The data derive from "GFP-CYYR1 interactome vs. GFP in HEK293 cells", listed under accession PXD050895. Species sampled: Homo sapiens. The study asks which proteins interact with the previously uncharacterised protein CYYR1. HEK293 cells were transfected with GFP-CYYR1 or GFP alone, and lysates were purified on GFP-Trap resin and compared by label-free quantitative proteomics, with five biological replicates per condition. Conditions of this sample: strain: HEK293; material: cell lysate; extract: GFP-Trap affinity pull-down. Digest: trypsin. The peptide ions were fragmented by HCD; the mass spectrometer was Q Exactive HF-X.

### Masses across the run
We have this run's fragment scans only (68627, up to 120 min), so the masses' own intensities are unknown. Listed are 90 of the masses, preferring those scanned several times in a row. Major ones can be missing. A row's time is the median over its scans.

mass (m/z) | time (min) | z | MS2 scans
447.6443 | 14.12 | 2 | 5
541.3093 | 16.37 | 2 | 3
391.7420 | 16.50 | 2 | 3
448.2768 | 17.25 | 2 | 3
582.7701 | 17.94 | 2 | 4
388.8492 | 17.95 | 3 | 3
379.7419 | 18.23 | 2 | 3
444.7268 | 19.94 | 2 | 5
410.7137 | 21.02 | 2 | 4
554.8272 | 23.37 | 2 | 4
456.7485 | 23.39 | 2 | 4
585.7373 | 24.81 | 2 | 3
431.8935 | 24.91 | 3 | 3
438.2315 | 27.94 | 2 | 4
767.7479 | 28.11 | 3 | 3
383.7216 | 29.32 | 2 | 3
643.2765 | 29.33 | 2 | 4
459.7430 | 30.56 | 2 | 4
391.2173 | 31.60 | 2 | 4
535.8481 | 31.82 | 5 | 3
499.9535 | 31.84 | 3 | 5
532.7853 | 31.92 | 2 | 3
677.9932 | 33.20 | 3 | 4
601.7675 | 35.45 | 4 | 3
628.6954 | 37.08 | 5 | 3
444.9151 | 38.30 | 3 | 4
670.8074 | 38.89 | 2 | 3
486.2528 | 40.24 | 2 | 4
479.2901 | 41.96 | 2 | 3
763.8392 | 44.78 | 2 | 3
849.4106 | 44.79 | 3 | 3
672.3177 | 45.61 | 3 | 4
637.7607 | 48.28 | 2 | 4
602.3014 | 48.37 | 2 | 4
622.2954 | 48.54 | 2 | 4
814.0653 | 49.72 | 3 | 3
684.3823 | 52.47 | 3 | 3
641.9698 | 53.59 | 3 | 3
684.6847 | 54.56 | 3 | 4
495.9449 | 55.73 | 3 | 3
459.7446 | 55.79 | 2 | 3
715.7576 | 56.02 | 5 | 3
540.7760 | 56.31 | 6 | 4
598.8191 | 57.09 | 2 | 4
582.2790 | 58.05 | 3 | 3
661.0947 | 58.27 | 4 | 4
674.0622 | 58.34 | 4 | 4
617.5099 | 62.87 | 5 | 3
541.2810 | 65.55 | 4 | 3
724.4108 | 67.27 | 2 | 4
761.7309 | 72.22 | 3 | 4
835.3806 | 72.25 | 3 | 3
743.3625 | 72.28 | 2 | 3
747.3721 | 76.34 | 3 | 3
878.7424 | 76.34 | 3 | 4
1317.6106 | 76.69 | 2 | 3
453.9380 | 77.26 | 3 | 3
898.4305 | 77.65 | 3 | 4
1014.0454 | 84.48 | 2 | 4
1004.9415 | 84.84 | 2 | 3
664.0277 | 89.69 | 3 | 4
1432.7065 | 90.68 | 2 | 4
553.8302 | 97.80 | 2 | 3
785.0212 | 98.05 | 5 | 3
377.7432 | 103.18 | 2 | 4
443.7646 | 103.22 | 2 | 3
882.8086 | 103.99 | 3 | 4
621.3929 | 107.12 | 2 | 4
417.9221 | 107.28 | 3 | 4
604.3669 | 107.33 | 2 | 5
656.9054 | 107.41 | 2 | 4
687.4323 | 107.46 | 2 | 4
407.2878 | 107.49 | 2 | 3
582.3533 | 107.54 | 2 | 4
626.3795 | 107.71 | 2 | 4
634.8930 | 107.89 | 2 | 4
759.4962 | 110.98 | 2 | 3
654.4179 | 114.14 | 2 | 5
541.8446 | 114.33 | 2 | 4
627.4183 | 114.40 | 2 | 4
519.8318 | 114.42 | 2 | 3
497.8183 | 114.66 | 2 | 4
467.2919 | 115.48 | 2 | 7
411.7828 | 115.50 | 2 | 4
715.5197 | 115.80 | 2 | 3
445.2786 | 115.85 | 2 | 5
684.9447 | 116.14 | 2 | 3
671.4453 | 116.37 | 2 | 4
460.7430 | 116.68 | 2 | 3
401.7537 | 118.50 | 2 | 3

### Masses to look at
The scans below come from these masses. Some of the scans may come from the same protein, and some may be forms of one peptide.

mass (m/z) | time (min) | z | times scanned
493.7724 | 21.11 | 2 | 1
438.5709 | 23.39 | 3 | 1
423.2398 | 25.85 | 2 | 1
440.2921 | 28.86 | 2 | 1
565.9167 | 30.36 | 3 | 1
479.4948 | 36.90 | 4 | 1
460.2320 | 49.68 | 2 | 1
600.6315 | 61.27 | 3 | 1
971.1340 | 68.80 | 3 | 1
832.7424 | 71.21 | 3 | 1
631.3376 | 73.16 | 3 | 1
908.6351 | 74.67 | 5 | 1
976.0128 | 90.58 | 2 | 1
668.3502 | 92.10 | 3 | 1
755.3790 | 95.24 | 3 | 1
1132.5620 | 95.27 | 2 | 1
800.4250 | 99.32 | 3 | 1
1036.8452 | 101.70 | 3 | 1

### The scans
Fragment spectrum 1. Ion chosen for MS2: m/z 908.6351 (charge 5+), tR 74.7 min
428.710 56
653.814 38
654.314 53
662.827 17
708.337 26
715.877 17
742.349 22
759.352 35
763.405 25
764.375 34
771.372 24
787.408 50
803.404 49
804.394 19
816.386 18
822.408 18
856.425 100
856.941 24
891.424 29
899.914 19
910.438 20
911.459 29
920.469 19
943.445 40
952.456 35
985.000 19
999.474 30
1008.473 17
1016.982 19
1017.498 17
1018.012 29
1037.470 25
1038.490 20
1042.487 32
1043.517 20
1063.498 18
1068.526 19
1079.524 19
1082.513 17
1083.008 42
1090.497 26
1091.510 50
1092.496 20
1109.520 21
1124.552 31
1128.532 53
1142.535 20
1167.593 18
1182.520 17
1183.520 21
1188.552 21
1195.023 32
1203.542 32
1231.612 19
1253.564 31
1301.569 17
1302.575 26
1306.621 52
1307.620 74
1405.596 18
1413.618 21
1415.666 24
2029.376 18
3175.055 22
Interpreted peaks:
- y8^2, 428.710
- b13-NH3^2, 715.877
- y7-NH3, 742.349
- y7, 759.352
- y14^2, 763.405
- y8, 856.425
- y16-H2O^2, 911.459
- y16^2, 920.469
- y9, 943.445
- b17^2, 952.456
- y17^2, 985.000
- b18-NH3^2, 1008.473
- b18^2, 1016.982
- b26^3, 1042.487
- y20^2, 1188.552
- b21-NH3^2, 1195.023
- b21^2, 1203.542
- b24^2, 1413.618
ID: QLPVAHRPSVFQSPDEDEEEDYEQWLEIKVSPPEGAETR as its M+2 isotope (probable)

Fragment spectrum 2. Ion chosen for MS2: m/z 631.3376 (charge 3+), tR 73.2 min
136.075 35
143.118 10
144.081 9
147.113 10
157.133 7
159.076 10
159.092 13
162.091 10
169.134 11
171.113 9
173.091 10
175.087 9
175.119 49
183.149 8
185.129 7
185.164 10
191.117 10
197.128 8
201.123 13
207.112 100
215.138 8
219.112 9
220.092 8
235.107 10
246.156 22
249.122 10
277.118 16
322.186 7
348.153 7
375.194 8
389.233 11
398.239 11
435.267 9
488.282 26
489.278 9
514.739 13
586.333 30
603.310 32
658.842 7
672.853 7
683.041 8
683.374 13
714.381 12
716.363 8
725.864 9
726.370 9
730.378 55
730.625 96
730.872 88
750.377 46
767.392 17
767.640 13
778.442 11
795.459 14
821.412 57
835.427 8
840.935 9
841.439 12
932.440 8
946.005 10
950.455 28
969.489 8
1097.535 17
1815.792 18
Interpreted peaks:
- y1, 175.119
- y2, 246.156
- int(AFE), 348.153
- y3, 375.194
- b8-H2O^2, 389.233
- b8^2, 398.239
- y4, 488.282
- y5, 603.310
- y6, 750.377
- b8-NH3, 778.442
- y7, 821.412
- y8-H2O, 932.440
- y8, 950.455
- y9, 1097.535
ID: QGKLPVTAFEAFDLEAR (confident)

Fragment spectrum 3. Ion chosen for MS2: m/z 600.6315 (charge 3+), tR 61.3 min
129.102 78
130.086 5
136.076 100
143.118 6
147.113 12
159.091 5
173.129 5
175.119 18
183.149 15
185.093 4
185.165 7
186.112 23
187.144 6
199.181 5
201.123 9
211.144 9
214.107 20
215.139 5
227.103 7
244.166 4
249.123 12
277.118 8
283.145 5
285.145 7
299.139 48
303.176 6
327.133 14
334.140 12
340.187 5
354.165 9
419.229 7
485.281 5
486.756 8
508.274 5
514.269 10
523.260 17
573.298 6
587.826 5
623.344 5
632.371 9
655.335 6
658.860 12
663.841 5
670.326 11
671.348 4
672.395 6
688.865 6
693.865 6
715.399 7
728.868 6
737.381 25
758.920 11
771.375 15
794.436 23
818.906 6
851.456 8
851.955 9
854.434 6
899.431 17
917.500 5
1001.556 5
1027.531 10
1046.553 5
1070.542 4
Interpreted peaks:
- immonium Y, 136.076
- y1, 175.119
- int(TF), 249.123
- int(FE), 277.118
- a2, 299.139
- y3, 303.176
- b2, 327.133
- int(FEG), 334.140
- y9^2, 514.269
- y5, 523.260
- y12-NH3^2, 655.335
- y12^2, 663.841
- y6, 670.326
- y13-NH3^2, 728.868
- y13^2, 737.381
- y7, 771.375
- y14^2, 818.906
- y8, 899.431
- y9, 1027.531
ID: YYFEGIKQTFGYGAR (confident)

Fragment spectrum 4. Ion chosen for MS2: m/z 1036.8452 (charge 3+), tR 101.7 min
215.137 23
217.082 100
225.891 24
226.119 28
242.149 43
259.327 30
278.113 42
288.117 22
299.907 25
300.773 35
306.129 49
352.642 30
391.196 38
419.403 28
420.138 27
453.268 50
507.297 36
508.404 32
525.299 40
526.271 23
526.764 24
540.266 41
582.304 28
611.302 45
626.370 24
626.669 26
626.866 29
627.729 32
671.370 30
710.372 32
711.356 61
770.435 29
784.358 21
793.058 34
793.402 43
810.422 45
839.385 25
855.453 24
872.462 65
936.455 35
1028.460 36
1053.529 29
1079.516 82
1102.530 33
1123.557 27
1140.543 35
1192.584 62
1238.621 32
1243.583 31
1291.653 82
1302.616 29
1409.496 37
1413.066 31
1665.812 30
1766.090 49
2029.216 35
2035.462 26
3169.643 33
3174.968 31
Interpreted peaks:
- b2, 278.113
- y3-H2O, 288.117
- y3, 306.129
- b3, 391.196
- int(PILE), 453.268
- b9^2, 540.266
- int(PILEEE), 711.356
- b15^2, 872.462
- b9, 1079.516
- b10, 1192.584
- b11, 1291.653
ID: YNLMSKDNLIVPILEEEVQNSVSGESEA as its M+1 isotope (probable)

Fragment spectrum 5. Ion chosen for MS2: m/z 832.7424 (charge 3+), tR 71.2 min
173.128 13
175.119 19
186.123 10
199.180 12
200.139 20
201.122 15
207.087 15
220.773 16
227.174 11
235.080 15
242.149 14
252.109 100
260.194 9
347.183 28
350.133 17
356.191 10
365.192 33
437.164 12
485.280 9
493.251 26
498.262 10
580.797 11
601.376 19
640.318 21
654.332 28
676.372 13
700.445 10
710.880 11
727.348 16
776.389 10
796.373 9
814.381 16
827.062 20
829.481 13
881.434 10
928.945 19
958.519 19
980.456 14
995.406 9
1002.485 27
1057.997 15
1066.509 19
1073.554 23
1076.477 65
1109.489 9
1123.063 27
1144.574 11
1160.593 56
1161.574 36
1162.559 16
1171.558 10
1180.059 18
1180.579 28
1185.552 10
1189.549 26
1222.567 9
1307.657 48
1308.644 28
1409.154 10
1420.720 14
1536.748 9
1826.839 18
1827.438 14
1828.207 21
Interpreted peaks:
- b2-NH3, 235.080
- int(IQ), 242.149
- b2, 252.109
- y2, 260.194
- b3-H2O, 347.183
- int(SFD), 350.133
- int(NIQ), 356.191
- b3, 365.192
- int(SSFD), 437.164
- b4, 493.251
- y10^2, 580.797
- y5, 601.376
- b5, 640.318
- y11^2, 654.332
- y6, 700.445
- y12^2, 710.880
- b6, 727.348
- b7-H2O, 796.373
- b7, 814.381
- parent-NH3^3, 827.062
- y7, 829.481
- y16^2, 928.945
- y8, 958.519
- y17^2, 1002.485
- y18-NH3^2, 1057.997
- y18^2, 1066.509
- y9, 1073.554
- b9, 1076.477
- y19^2, 1123.063
- y10, 1160.593
- b10-H2O, 1171.558
- b10, 1189.549
- y11, 1307.657
ID: HNIQFSSFDIFSDEEVRQGLK (confident)

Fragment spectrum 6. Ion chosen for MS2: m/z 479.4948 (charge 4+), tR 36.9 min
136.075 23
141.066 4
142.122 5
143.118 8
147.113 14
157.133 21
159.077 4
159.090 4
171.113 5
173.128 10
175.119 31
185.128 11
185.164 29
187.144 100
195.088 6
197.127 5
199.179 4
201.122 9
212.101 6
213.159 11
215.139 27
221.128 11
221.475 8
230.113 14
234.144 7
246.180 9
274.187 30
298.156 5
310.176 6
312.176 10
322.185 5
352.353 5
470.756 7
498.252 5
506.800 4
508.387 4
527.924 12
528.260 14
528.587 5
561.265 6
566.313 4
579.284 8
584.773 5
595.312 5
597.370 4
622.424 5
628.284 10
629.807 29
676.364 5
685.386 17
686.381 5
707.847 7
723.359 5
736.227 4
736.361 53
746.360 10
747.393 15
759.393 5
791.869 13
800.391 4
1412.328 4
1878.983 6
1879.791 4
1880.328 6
Interpreted peaks:
- immonium Y, 136.075
- immonium W, 159.090
- int(VT-CO), 173.128
- y1, 175.119
- a2, 187.144
- b2-H2O, 197.127
- int(VT), 201.122
- int(TQ-H2O), 212.101
- b2, 215.139
- int(TQ), 230.113
- y4^2, 298.156
- y2, 312.176
- y3, 498.252
- y8^2, 579.284
- y4, 595.312
- y9^2, 629.807
- y11^2, 707.847
- y5, 723.359
- y12^2, 736.361
- y13-NH3^2, 791.869
- y13^2, 800.391
ID: TLTQGGVTYRDQPWHR (confident)

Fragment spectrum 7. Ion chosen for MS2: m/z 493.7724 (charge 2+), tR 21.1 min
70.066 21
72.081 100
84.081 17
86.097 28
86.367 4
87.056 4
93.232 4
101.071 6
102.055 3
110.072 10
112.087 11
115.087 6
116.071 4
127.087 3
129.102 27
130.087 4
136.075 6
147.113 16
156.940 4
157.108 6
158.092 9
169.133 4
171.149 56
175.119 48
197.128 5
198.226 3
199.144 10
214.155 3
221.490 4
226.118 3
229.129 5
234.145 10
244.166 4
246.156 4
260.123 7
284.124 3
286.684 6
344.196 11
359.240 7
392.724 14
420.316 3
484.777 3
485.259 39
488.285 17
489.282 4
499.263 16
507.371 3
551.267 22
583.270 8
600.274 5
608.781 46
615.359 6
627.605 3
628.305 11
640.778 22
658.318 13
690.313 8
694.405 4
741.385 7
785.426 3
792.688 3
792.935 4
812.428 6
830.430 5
Interpreted peaks:
- immonium V, 72.081
- immonium L/I, 86.097
- immonium Q, 101.071
- immonium E, 102.055
- immonium R-NH3, 112.087
- y1-H2O, 157.108
- y1-NH3, 158.092
- y1, 175.119
- y2-NH3, 229.129
- y2, 246.156
- y3, 359.240
- parent-NH3^2, 485.259
- y4, 488.285
- b4, 499.263
- b5, 628.305
- b6, 741.385
- b7, 812.428
- y7, 830.430
ID: RVQDELAR (confident)

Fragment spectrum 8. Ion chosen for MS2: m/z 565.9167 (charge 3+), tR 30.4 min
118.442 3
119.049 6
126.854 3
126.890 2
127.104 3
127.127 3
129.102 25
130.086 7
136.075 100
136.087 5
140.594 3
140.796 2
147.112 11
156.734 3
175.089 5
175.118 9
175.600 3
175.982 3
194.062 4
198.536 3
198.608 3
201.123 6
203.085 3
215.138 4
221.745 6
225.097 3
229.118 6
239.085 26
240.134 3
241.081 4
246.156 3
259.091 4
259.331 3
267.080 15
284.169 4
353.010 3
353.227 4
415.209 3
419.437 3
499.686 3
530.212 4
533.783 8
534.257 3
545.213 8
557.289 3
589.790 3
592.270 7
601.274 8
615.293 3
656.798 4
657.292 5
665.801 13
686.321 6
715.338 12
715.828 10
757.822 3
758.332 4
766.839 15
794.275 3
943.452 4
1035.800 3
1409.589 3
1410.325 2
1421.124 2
Interpreted peaks:
- y1-H2O, 129.102
- y1-NH3, 130.086
- immonium Y, 136.075
- y1, 147.112
- int(CV-CO), 175.089
- int(VE-CO), 201.123
- int(CV), 203.085
- int(VE), 229.118
- a2, 239.085
- int(EE-H2O), 241.081
- int(EE), 259.091
- b2, 267.080
- y2, 284.169
- y3, 415.209
- y10-H2O^2, 592.270
- y10^2, 601.274
- y5, 615.293
- y11-H2O^2, 656.798
- y11-NH3^2, 657.292
- y11^2, 665.801
- y6, 686.321
- y12^2, 715.338
- y13-H2O^2, 757.822
- y13-NH3^2, 758.332
- y13^2, 766.839
- y8, 943.452
ID: YCVEEEEKAAEMHK (confident)

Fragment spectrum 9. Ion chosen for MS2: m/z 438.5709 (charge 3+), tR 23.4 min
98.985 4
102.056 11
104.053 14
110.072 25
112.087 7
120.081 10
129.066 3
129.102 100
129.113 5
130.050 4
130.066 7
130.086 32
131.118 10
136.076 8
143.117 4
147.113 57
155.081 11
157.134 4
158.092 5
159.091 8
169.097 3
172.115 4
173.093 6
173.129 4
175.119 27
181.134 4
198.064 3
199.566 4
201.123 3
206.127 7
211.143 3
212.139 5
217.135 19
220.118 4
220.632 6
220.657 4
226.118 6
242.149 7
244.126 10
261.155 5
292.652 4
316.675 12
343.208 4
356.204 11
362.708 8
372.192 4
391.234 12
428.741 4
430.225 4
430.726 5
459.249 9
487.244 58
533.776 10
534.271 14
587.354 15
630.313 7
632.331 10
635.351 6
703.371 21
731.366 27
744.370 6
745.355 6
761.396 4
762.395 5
Interpreted peaks:
- immonium E, 102.056
- immonium M, 104.053
- immonium H, 110.072
- immonium R-NH3, 112.087
- immonium R, 129.113
- y1-NH3, 158.092
- y1, 175.119
- b2-H2O, 212.139
- y6^2, 362.708
- b4, 459.249
- y9-H2O^2, 533.776
- y9-NH3^2, 534.271
- y5, 587.354
ID: TKQTMHGILER (probable)
Looks chimeric with: RQAMPFK, 2+, precursor 439.24. Ions: y1 147.113, b3 356.204, y3 391.234, b4 487.244, b6 731.366

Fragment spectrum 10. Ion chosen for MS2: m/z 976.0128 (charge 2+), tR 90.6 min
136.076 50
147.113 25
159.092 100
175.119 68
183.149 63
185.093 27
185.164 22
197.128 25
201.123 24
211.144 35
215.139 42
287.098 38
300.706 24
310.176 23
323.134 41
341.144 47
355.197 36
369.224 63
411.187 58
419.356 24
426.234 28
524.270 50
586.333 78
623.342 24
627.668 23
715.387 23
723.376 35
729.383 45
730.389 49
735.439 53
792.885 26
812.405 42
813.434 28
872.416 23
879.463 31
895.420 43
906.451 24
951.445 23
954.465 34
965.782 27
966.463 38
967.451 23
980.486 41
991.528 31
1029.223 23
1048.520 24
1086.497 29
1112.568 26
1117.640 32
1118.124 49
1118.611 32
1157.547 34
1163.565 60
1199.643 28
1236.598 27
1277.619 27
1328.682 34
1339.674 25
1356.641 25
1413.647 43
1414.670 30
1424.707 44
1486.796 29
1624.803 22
Interpreted peaks:
- immonium Y, 136.076
- y1, 175.119
- b2-H2O, 197.128
- b2, 215.139
- y15^2, 812.405
- y6, 872.416
- y9, 1157.547
- y12, 1356.641
ID: LTLPLGGAAAVDEYLEYR (probable)

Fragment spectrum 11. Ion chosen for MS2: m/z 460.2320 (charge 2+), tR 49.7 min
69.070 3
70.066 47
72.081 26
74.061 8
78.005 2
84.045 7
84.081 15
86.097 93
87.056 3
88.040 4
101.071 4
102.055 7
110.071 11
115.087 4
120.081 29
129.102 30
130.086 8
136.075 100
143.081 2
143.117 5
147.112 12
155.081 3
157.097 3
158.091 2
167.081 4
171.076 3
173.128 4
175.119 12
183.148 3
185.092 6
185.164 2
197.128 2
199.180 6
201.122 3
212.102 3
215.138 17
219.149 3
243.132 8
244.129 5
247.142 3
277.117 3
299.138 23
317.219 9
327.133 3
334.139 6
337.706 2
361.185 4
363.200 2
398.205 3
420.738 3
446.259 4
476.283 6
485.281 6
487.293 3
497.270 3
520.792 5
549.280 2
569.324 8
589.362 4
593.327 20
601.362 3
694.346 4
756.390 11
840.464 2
Interpreted peaks:
- immonium E-H2O, 84.045
- immonium K-NH3, 84.081
- immonium L/I, 86.097
- immonium E, 102.055
- immonium F, 120.081
- y1-H2O, 129.102
- y1-NH3, 130.086
- immonium Y, 136.075
- y1, 147.112
- int(FE), 277.117
- a2, 299.138
- y3, 317.219
- b2, 327.133
- int(FEG), 334.139
- y4, 446.259
- y5, 593.327
- y6, 756.390
ID: YYFEGIK (confident)
Looks chimeric with: IEPSINHILSTR, 3+, precursor 460.59. Ions: y1 175.119, b2 243.132, y3 363.200, y4 476.283, y5 589.362, y7 840.464

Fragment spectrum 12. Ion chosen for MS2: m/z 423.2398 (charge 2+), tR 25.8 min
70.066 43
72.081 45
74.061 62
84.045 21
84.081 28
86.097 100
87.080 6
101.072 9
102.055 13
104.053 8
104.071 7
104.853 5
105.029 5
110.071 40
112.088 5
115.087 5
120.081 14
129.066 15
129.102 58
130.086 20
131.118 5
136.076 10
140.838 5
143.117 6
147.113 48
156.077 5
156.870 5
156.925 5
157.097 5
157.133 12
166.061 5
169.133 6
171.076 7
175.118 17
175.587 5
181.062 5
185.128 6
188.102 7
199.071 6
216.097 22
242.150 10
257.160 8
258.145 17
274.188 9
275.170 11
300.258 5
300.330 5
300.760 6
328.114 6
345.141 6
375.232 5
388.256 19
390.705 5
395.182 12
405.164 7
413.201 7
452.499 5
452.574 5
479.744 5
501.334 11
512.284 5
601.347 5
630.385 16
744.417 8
Interpreted peaks:
- a1, 74.061
- immonium E-H2O, 84.045
- immonium K-NH3, 84.081
- immonium L/I, 86.097
- immonium Q, 101.072
- immonium E, 102.055
- y1-H2O, 129.102
- y1-NH3, 130.086
- y1, 147.113
- a2, 188.102
- b2-NH3, 199.071
- b2, 216.097
- y2-H2O, 257.160
- y2-NH3, 258.145
- y2, 275.170
- b3-NH3, 328.114
- b3, 345.141
- y3, 388.256
- y4, 501.334
- y5, 630.385
- y6, 744.417
ID: TNELLQK (confident)

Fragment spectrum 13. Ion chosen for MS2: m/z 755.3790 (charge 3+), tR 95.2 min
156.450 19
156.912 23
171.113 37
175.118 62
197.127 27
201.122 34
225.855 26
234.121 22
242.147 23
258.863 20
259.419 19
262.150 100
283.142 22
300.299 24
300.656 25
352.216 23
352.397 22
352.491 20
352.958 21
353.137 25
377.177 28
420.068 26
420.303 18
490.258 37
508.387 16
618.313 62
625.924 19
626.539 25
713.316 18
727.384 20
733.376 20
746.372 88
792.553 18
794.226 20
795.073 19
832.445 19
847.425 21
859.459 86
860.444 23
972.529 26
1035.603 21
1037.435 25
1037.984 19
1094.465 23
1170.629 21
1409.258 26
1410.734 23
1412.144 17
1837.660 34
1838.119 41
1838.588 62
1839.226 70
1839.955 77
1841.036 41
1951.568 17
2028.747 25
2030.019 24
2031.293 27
Interpreted peaks:
- b2, 171.113
- y1, 175.118
- y2, 262.150
- y5-H2O^2, 300.656
- y3, 377.177
- y4, 490.258
- y5, 618.313
- y6, 746.372
- y7, 859.459
- y8, 972.529
- b10, 1094.465
- y10, 1170.629
ID: IGSSELQEFCPTILQQLDSR (confident)

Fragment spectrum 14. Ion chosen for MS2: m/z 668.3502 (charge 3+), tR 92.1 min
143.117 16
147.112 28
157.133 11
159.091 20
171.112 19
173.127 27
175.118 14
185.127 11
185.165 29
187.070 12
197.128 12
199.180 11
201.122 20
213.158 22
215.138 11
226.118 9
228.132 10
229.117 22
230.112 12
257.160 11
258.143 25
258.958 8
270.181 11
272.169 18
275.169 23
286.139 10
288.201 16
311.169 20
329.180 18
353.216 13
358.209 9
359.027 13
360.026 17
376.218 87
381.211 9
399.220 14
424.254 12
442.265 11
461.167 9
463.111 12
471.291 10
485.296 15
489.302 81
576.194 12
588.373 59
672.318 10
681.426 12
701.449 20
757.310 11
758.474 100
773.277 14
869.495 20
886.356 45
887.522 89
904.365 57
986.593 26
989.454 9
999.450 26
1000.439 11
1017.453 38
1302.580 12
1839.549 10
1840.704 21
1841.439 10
Interpreted peaks:
- a2, 143.117
- y1, 147.112
- b2, 171.112
- int(LV-CO), 185.165
- int(EG), 187.070
- int(TI-H2O), 197.128
- int(ID-CO), 201.122
- int(LV), 213.158
- int(TI), 215.138
- b3, 228.132
- int(ID), 229.117
- int(TQ), 230.112
- y2-H2O, 257.160
- y2-NH3, 258.143
- int(GLV), 270.181
- y2, 275.169
- int(VEG), 286.139
- b4-H2O, 311.169
- b4, 329.180
- y3-H2O, 358.209
- y3, 376.218
- int(LVEG), 399.220
- b5-H2O, 424.254
- b5, 442.265
- int(DCEL), 461.167
- int(DDCE), 463.111
- y4-H2O, 471.291
- y4, 489.302
- y5, 588.373
- b7, 672.318
- y6, 701.449
- b8-H2O, 757.310
- y7, 758.474
- y8-H2O, 869.495
- b9-H2O, 886.356
- y8, 887.522
- b9, 904.365
- y9, 986.593
- a10, 989.454
- b10-H2O, 999.450
- b10, 1017.453
- b13, 1302.580
ID: LGGTIDDCELVEGLVLTQK (confident)

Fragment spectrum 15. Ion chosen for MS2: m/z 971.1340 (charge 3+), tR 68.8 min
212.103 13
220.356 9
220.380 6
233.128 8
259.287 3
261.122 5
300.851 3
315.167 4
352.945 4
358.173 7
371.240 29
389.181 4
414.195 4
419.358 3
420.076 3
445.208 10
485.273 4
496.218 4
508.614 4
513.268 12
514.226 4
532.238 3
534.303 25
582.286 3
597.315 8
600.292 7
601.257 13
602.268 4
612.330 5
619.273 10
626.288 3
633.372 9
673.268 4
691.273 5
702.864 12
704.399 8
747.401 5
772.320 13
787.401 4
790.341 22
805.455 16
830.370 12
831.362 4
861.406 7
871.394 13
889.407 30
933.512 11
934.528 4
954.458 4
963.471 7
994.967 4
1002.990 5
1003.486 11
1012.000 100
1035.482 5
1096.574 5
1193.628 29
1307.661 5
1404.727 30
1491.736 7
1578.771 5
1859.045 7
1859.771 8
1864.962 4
Interpreted peaks:
- int(PN), 212.103
- int(PY-CO), 233.128
- int(PY), 261.122
- int(SGAV), 315.167
- int(PPY), 358.173
- y3, 371.240
- int(PYQ), 389.181
- int(PTSGA), 414.195
- int(PPYS), 445.208
- int(PTSGAV), 513.268
- int(PPYSS), 532.238
- y4, 534.303
- y10^2, 597.315
- int(PPYSSS), 619.273
- y5, 633.372
- y12^2, 702.864
- y6, 704.399
- b9-H2O, 772.320
- b9, 790.341
- y7, 805.455
- a10, 861.406
- b10-H2O, 871.394
- b10, 889.407
- y8, 933.512
- y17-H2O^2, 954.458
- y17^2, 963.471
- y18-H2O^2, 1002.990
- y18-NH3^2, 1003.486
- y18^2, 1012.000
- y9, 1096.574
- y10, 1193.628
- y11, 1307.661
- y12, 1404.727
- y13, 1491.736
- y14, 1578.771
ID: VSCSPTSGAVPPYSSSPNPYQTAVYPVR (confident)

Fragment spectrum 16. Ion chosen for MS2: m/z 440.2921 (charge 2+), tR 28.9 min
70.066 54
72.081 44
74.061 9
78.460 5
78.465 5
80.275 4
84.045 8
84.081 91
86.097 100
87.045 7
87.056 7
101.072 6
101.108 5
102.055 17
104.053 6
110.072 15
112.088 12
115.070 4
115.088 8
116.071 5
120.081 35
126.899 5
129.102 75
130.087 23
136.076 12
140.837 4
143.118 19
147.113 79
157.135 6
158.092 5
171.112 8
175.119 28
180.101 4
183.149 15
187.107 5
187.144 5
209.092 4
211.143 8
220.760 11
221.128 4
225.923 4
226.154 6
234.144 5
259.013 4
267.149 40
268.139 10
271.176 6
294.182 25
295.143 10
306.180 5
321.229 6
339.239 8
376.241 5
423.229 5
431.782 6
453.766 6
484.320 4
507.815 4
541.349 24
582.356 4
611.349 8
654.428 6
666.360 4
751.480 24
Interpreted peaks:
- immonium P, 70.066
- immonium V, 72.081
- immonium K-NH3, 84.081
- immonium L/I, 86.097
- a1, 101.108
- immonium R-NH3, 112.088
- y1-NH3, 158.092
- y1, 175.119
- b2, 226.154
- y5^2, 271.176
- b3-H2O, 321.229
- b3, 339.239
- y7^2, 376.241
- parent-NH3^2, 431.782
- y5, 541.349
- y6, 654.428
- y7, 751.480
ID: KPLPLGVR (probable)

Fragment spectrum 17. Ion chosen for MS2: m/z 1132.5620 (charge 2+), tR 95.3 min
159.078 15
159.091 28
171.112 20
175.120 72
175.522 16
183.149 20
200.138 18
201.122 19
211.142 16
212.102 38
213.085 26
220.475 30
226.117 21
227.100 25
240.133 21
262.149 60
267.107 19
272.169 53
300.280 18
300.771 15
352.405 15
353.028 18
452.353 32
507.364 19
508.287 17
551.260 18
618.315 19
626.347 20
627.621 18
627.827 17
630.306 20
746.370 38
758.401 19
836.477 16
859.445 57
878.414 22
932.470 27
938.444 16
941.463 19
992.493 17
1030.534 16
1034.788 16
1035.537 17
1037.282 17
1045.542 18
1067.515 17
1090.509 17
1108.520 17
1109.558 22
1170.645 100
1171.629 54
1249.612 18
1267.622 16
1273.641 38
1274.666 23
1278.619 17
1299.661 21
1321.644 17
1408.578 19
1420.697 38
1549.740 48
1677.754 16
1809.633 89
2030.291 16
The same neutral mass as scan 13, in a different charge state and at about the same time. Recurring here: scan 13's b2, y1, y2, y5, y6, y7 and y10.
Interpreted peaks:
- b2, 171.112
- y1, 175.120
- b3-H2O, 240.133
- y2, 262.149
- y5, 618.315
- y6, 746.370
- y7, 859.445
- y19-NH3^2, 1067.515
- y10, 1170.645
- y11, 1273.641
- y12, 1420.697
- y13, 1549.740
ID: IGSSELQEFCPTILQQLDSR (probable)

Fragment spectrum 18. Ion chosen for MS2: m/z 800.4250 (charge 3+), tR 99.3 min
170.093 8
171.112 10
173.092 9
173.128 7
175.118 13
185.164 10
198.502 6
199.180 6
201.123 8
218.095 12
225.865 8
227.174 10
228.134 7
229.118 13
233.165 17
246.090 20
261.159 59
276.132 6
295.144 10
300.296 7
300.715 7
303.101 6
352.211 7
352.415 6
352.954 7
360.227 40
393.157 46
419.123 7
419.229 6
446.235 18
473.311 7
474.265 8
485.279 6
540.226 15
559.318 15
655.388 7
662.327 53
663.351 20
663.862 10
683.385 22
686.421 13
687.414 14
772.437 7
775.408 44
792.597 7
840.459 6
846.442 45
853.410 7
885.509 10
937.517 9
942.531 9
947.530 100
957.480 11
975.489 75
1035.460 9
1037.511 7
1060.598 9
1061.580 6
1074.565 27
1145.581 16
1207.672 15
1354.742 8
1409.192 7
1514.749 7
Interpreted peaks:
- int(IG), 171.112
- int(VE-CO), 201.123
- int(IGG), 228.134
- int(VE), 229.118
- a2, 233.165
- b2, 261.159
- b3, 360.227
- y4, 446.235
- b4, 473.311
- y5, 559.318
- y6, 662.327
- b7, 686.421
- y7, 775.408
- y8, 846.442
- b9, 885.509
- b10, 942.531
- y9-H2O, 957.480
- y9, 975.489
- y10, 1074.565
- y11, 1145.581
- y15, 1514.749
ID: LFVIGGVAQGPSQAVEALCLRDGV (probable)
Looks chimeric with: NMFFIPSGLAVFTR, 2+, precursor 800.42. Ions: y1 175.118, b2 246.090, b3 393.157, b4 540.226, y9 947.530, y11 1207.672, y12 1354.742

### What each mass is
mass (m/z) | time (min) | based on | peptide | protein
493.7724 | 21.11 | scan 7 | RVQDELAR | TRIM32
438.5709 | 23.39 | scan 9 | TKQTMHGILER | TIGAR
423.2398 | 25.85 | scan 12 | TNELLQK | UNG
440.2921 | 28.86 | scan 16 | KPLPLGVR | SAPCD2
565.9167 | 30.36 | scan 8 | YCVEEEEKAAEMHK | GTF2I
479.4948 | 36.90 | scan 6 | TLTQGGVTYRDQPWHR | FHL3
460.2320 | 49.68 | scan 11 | YYFEGIK | AHSA1
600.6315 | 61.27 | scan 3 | YYFEGIKQTFGYGAR | AHSA1
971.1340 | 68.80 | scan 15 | VSCSPTSGAVPPYSSSPNPYQTAVYPVR | FAM168B
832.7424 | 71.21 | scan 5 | HNIQFSSFDIFSDEEVRQGLK | GLRX3
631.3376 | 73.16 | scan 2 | QGKLPVTAFEAFDLEAR | KLHDC8B
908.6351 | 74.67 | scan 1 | QLPVAHRPSVFQSPDEDEEEDYEQWLEIKVSPPEGAETR as its M+2 isotope | SUGP1
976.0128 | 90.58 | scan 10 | LTLPLGGAAAVDEYLEYR | FAM221A
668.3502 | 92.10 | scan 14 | LGGTIDDCELVEGLVLTQK | CCT4
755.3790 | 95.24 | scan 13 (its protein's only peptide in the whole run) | IGSSELQEFCPTILQQLDSR | SLC39A14 (rests on one peptide)
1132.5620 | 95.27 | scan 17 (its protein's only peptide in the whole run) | IGSSELQEFCPTILQQLDSR | SLC39A14 (rests on one peptide)
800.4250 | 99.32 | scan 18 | LFVIGGVAQGPSQAVEALCLRDGV | KLHDC8B
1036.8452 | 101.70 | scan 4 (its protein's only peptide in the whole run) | YNLMSKDNLIVPILEEEVQNSVSGESEA as its M+1 isotope | MOB4 (rests on one peptide)

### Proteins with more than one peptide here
- Scans 2 and 18: 2 peptides of Kelch domain-containing protein 8B (KLHDC8B, Q8IXV7). These scans cover residues 184-200 and 331-354 of its 354 residues.
- Scans 3 and 11: 2 peptides of Activator of 90 kDa heat shock protein ATPase homolog 1 (AHSA1, O95433). These scans cover residues 322-336 of its 338 residues.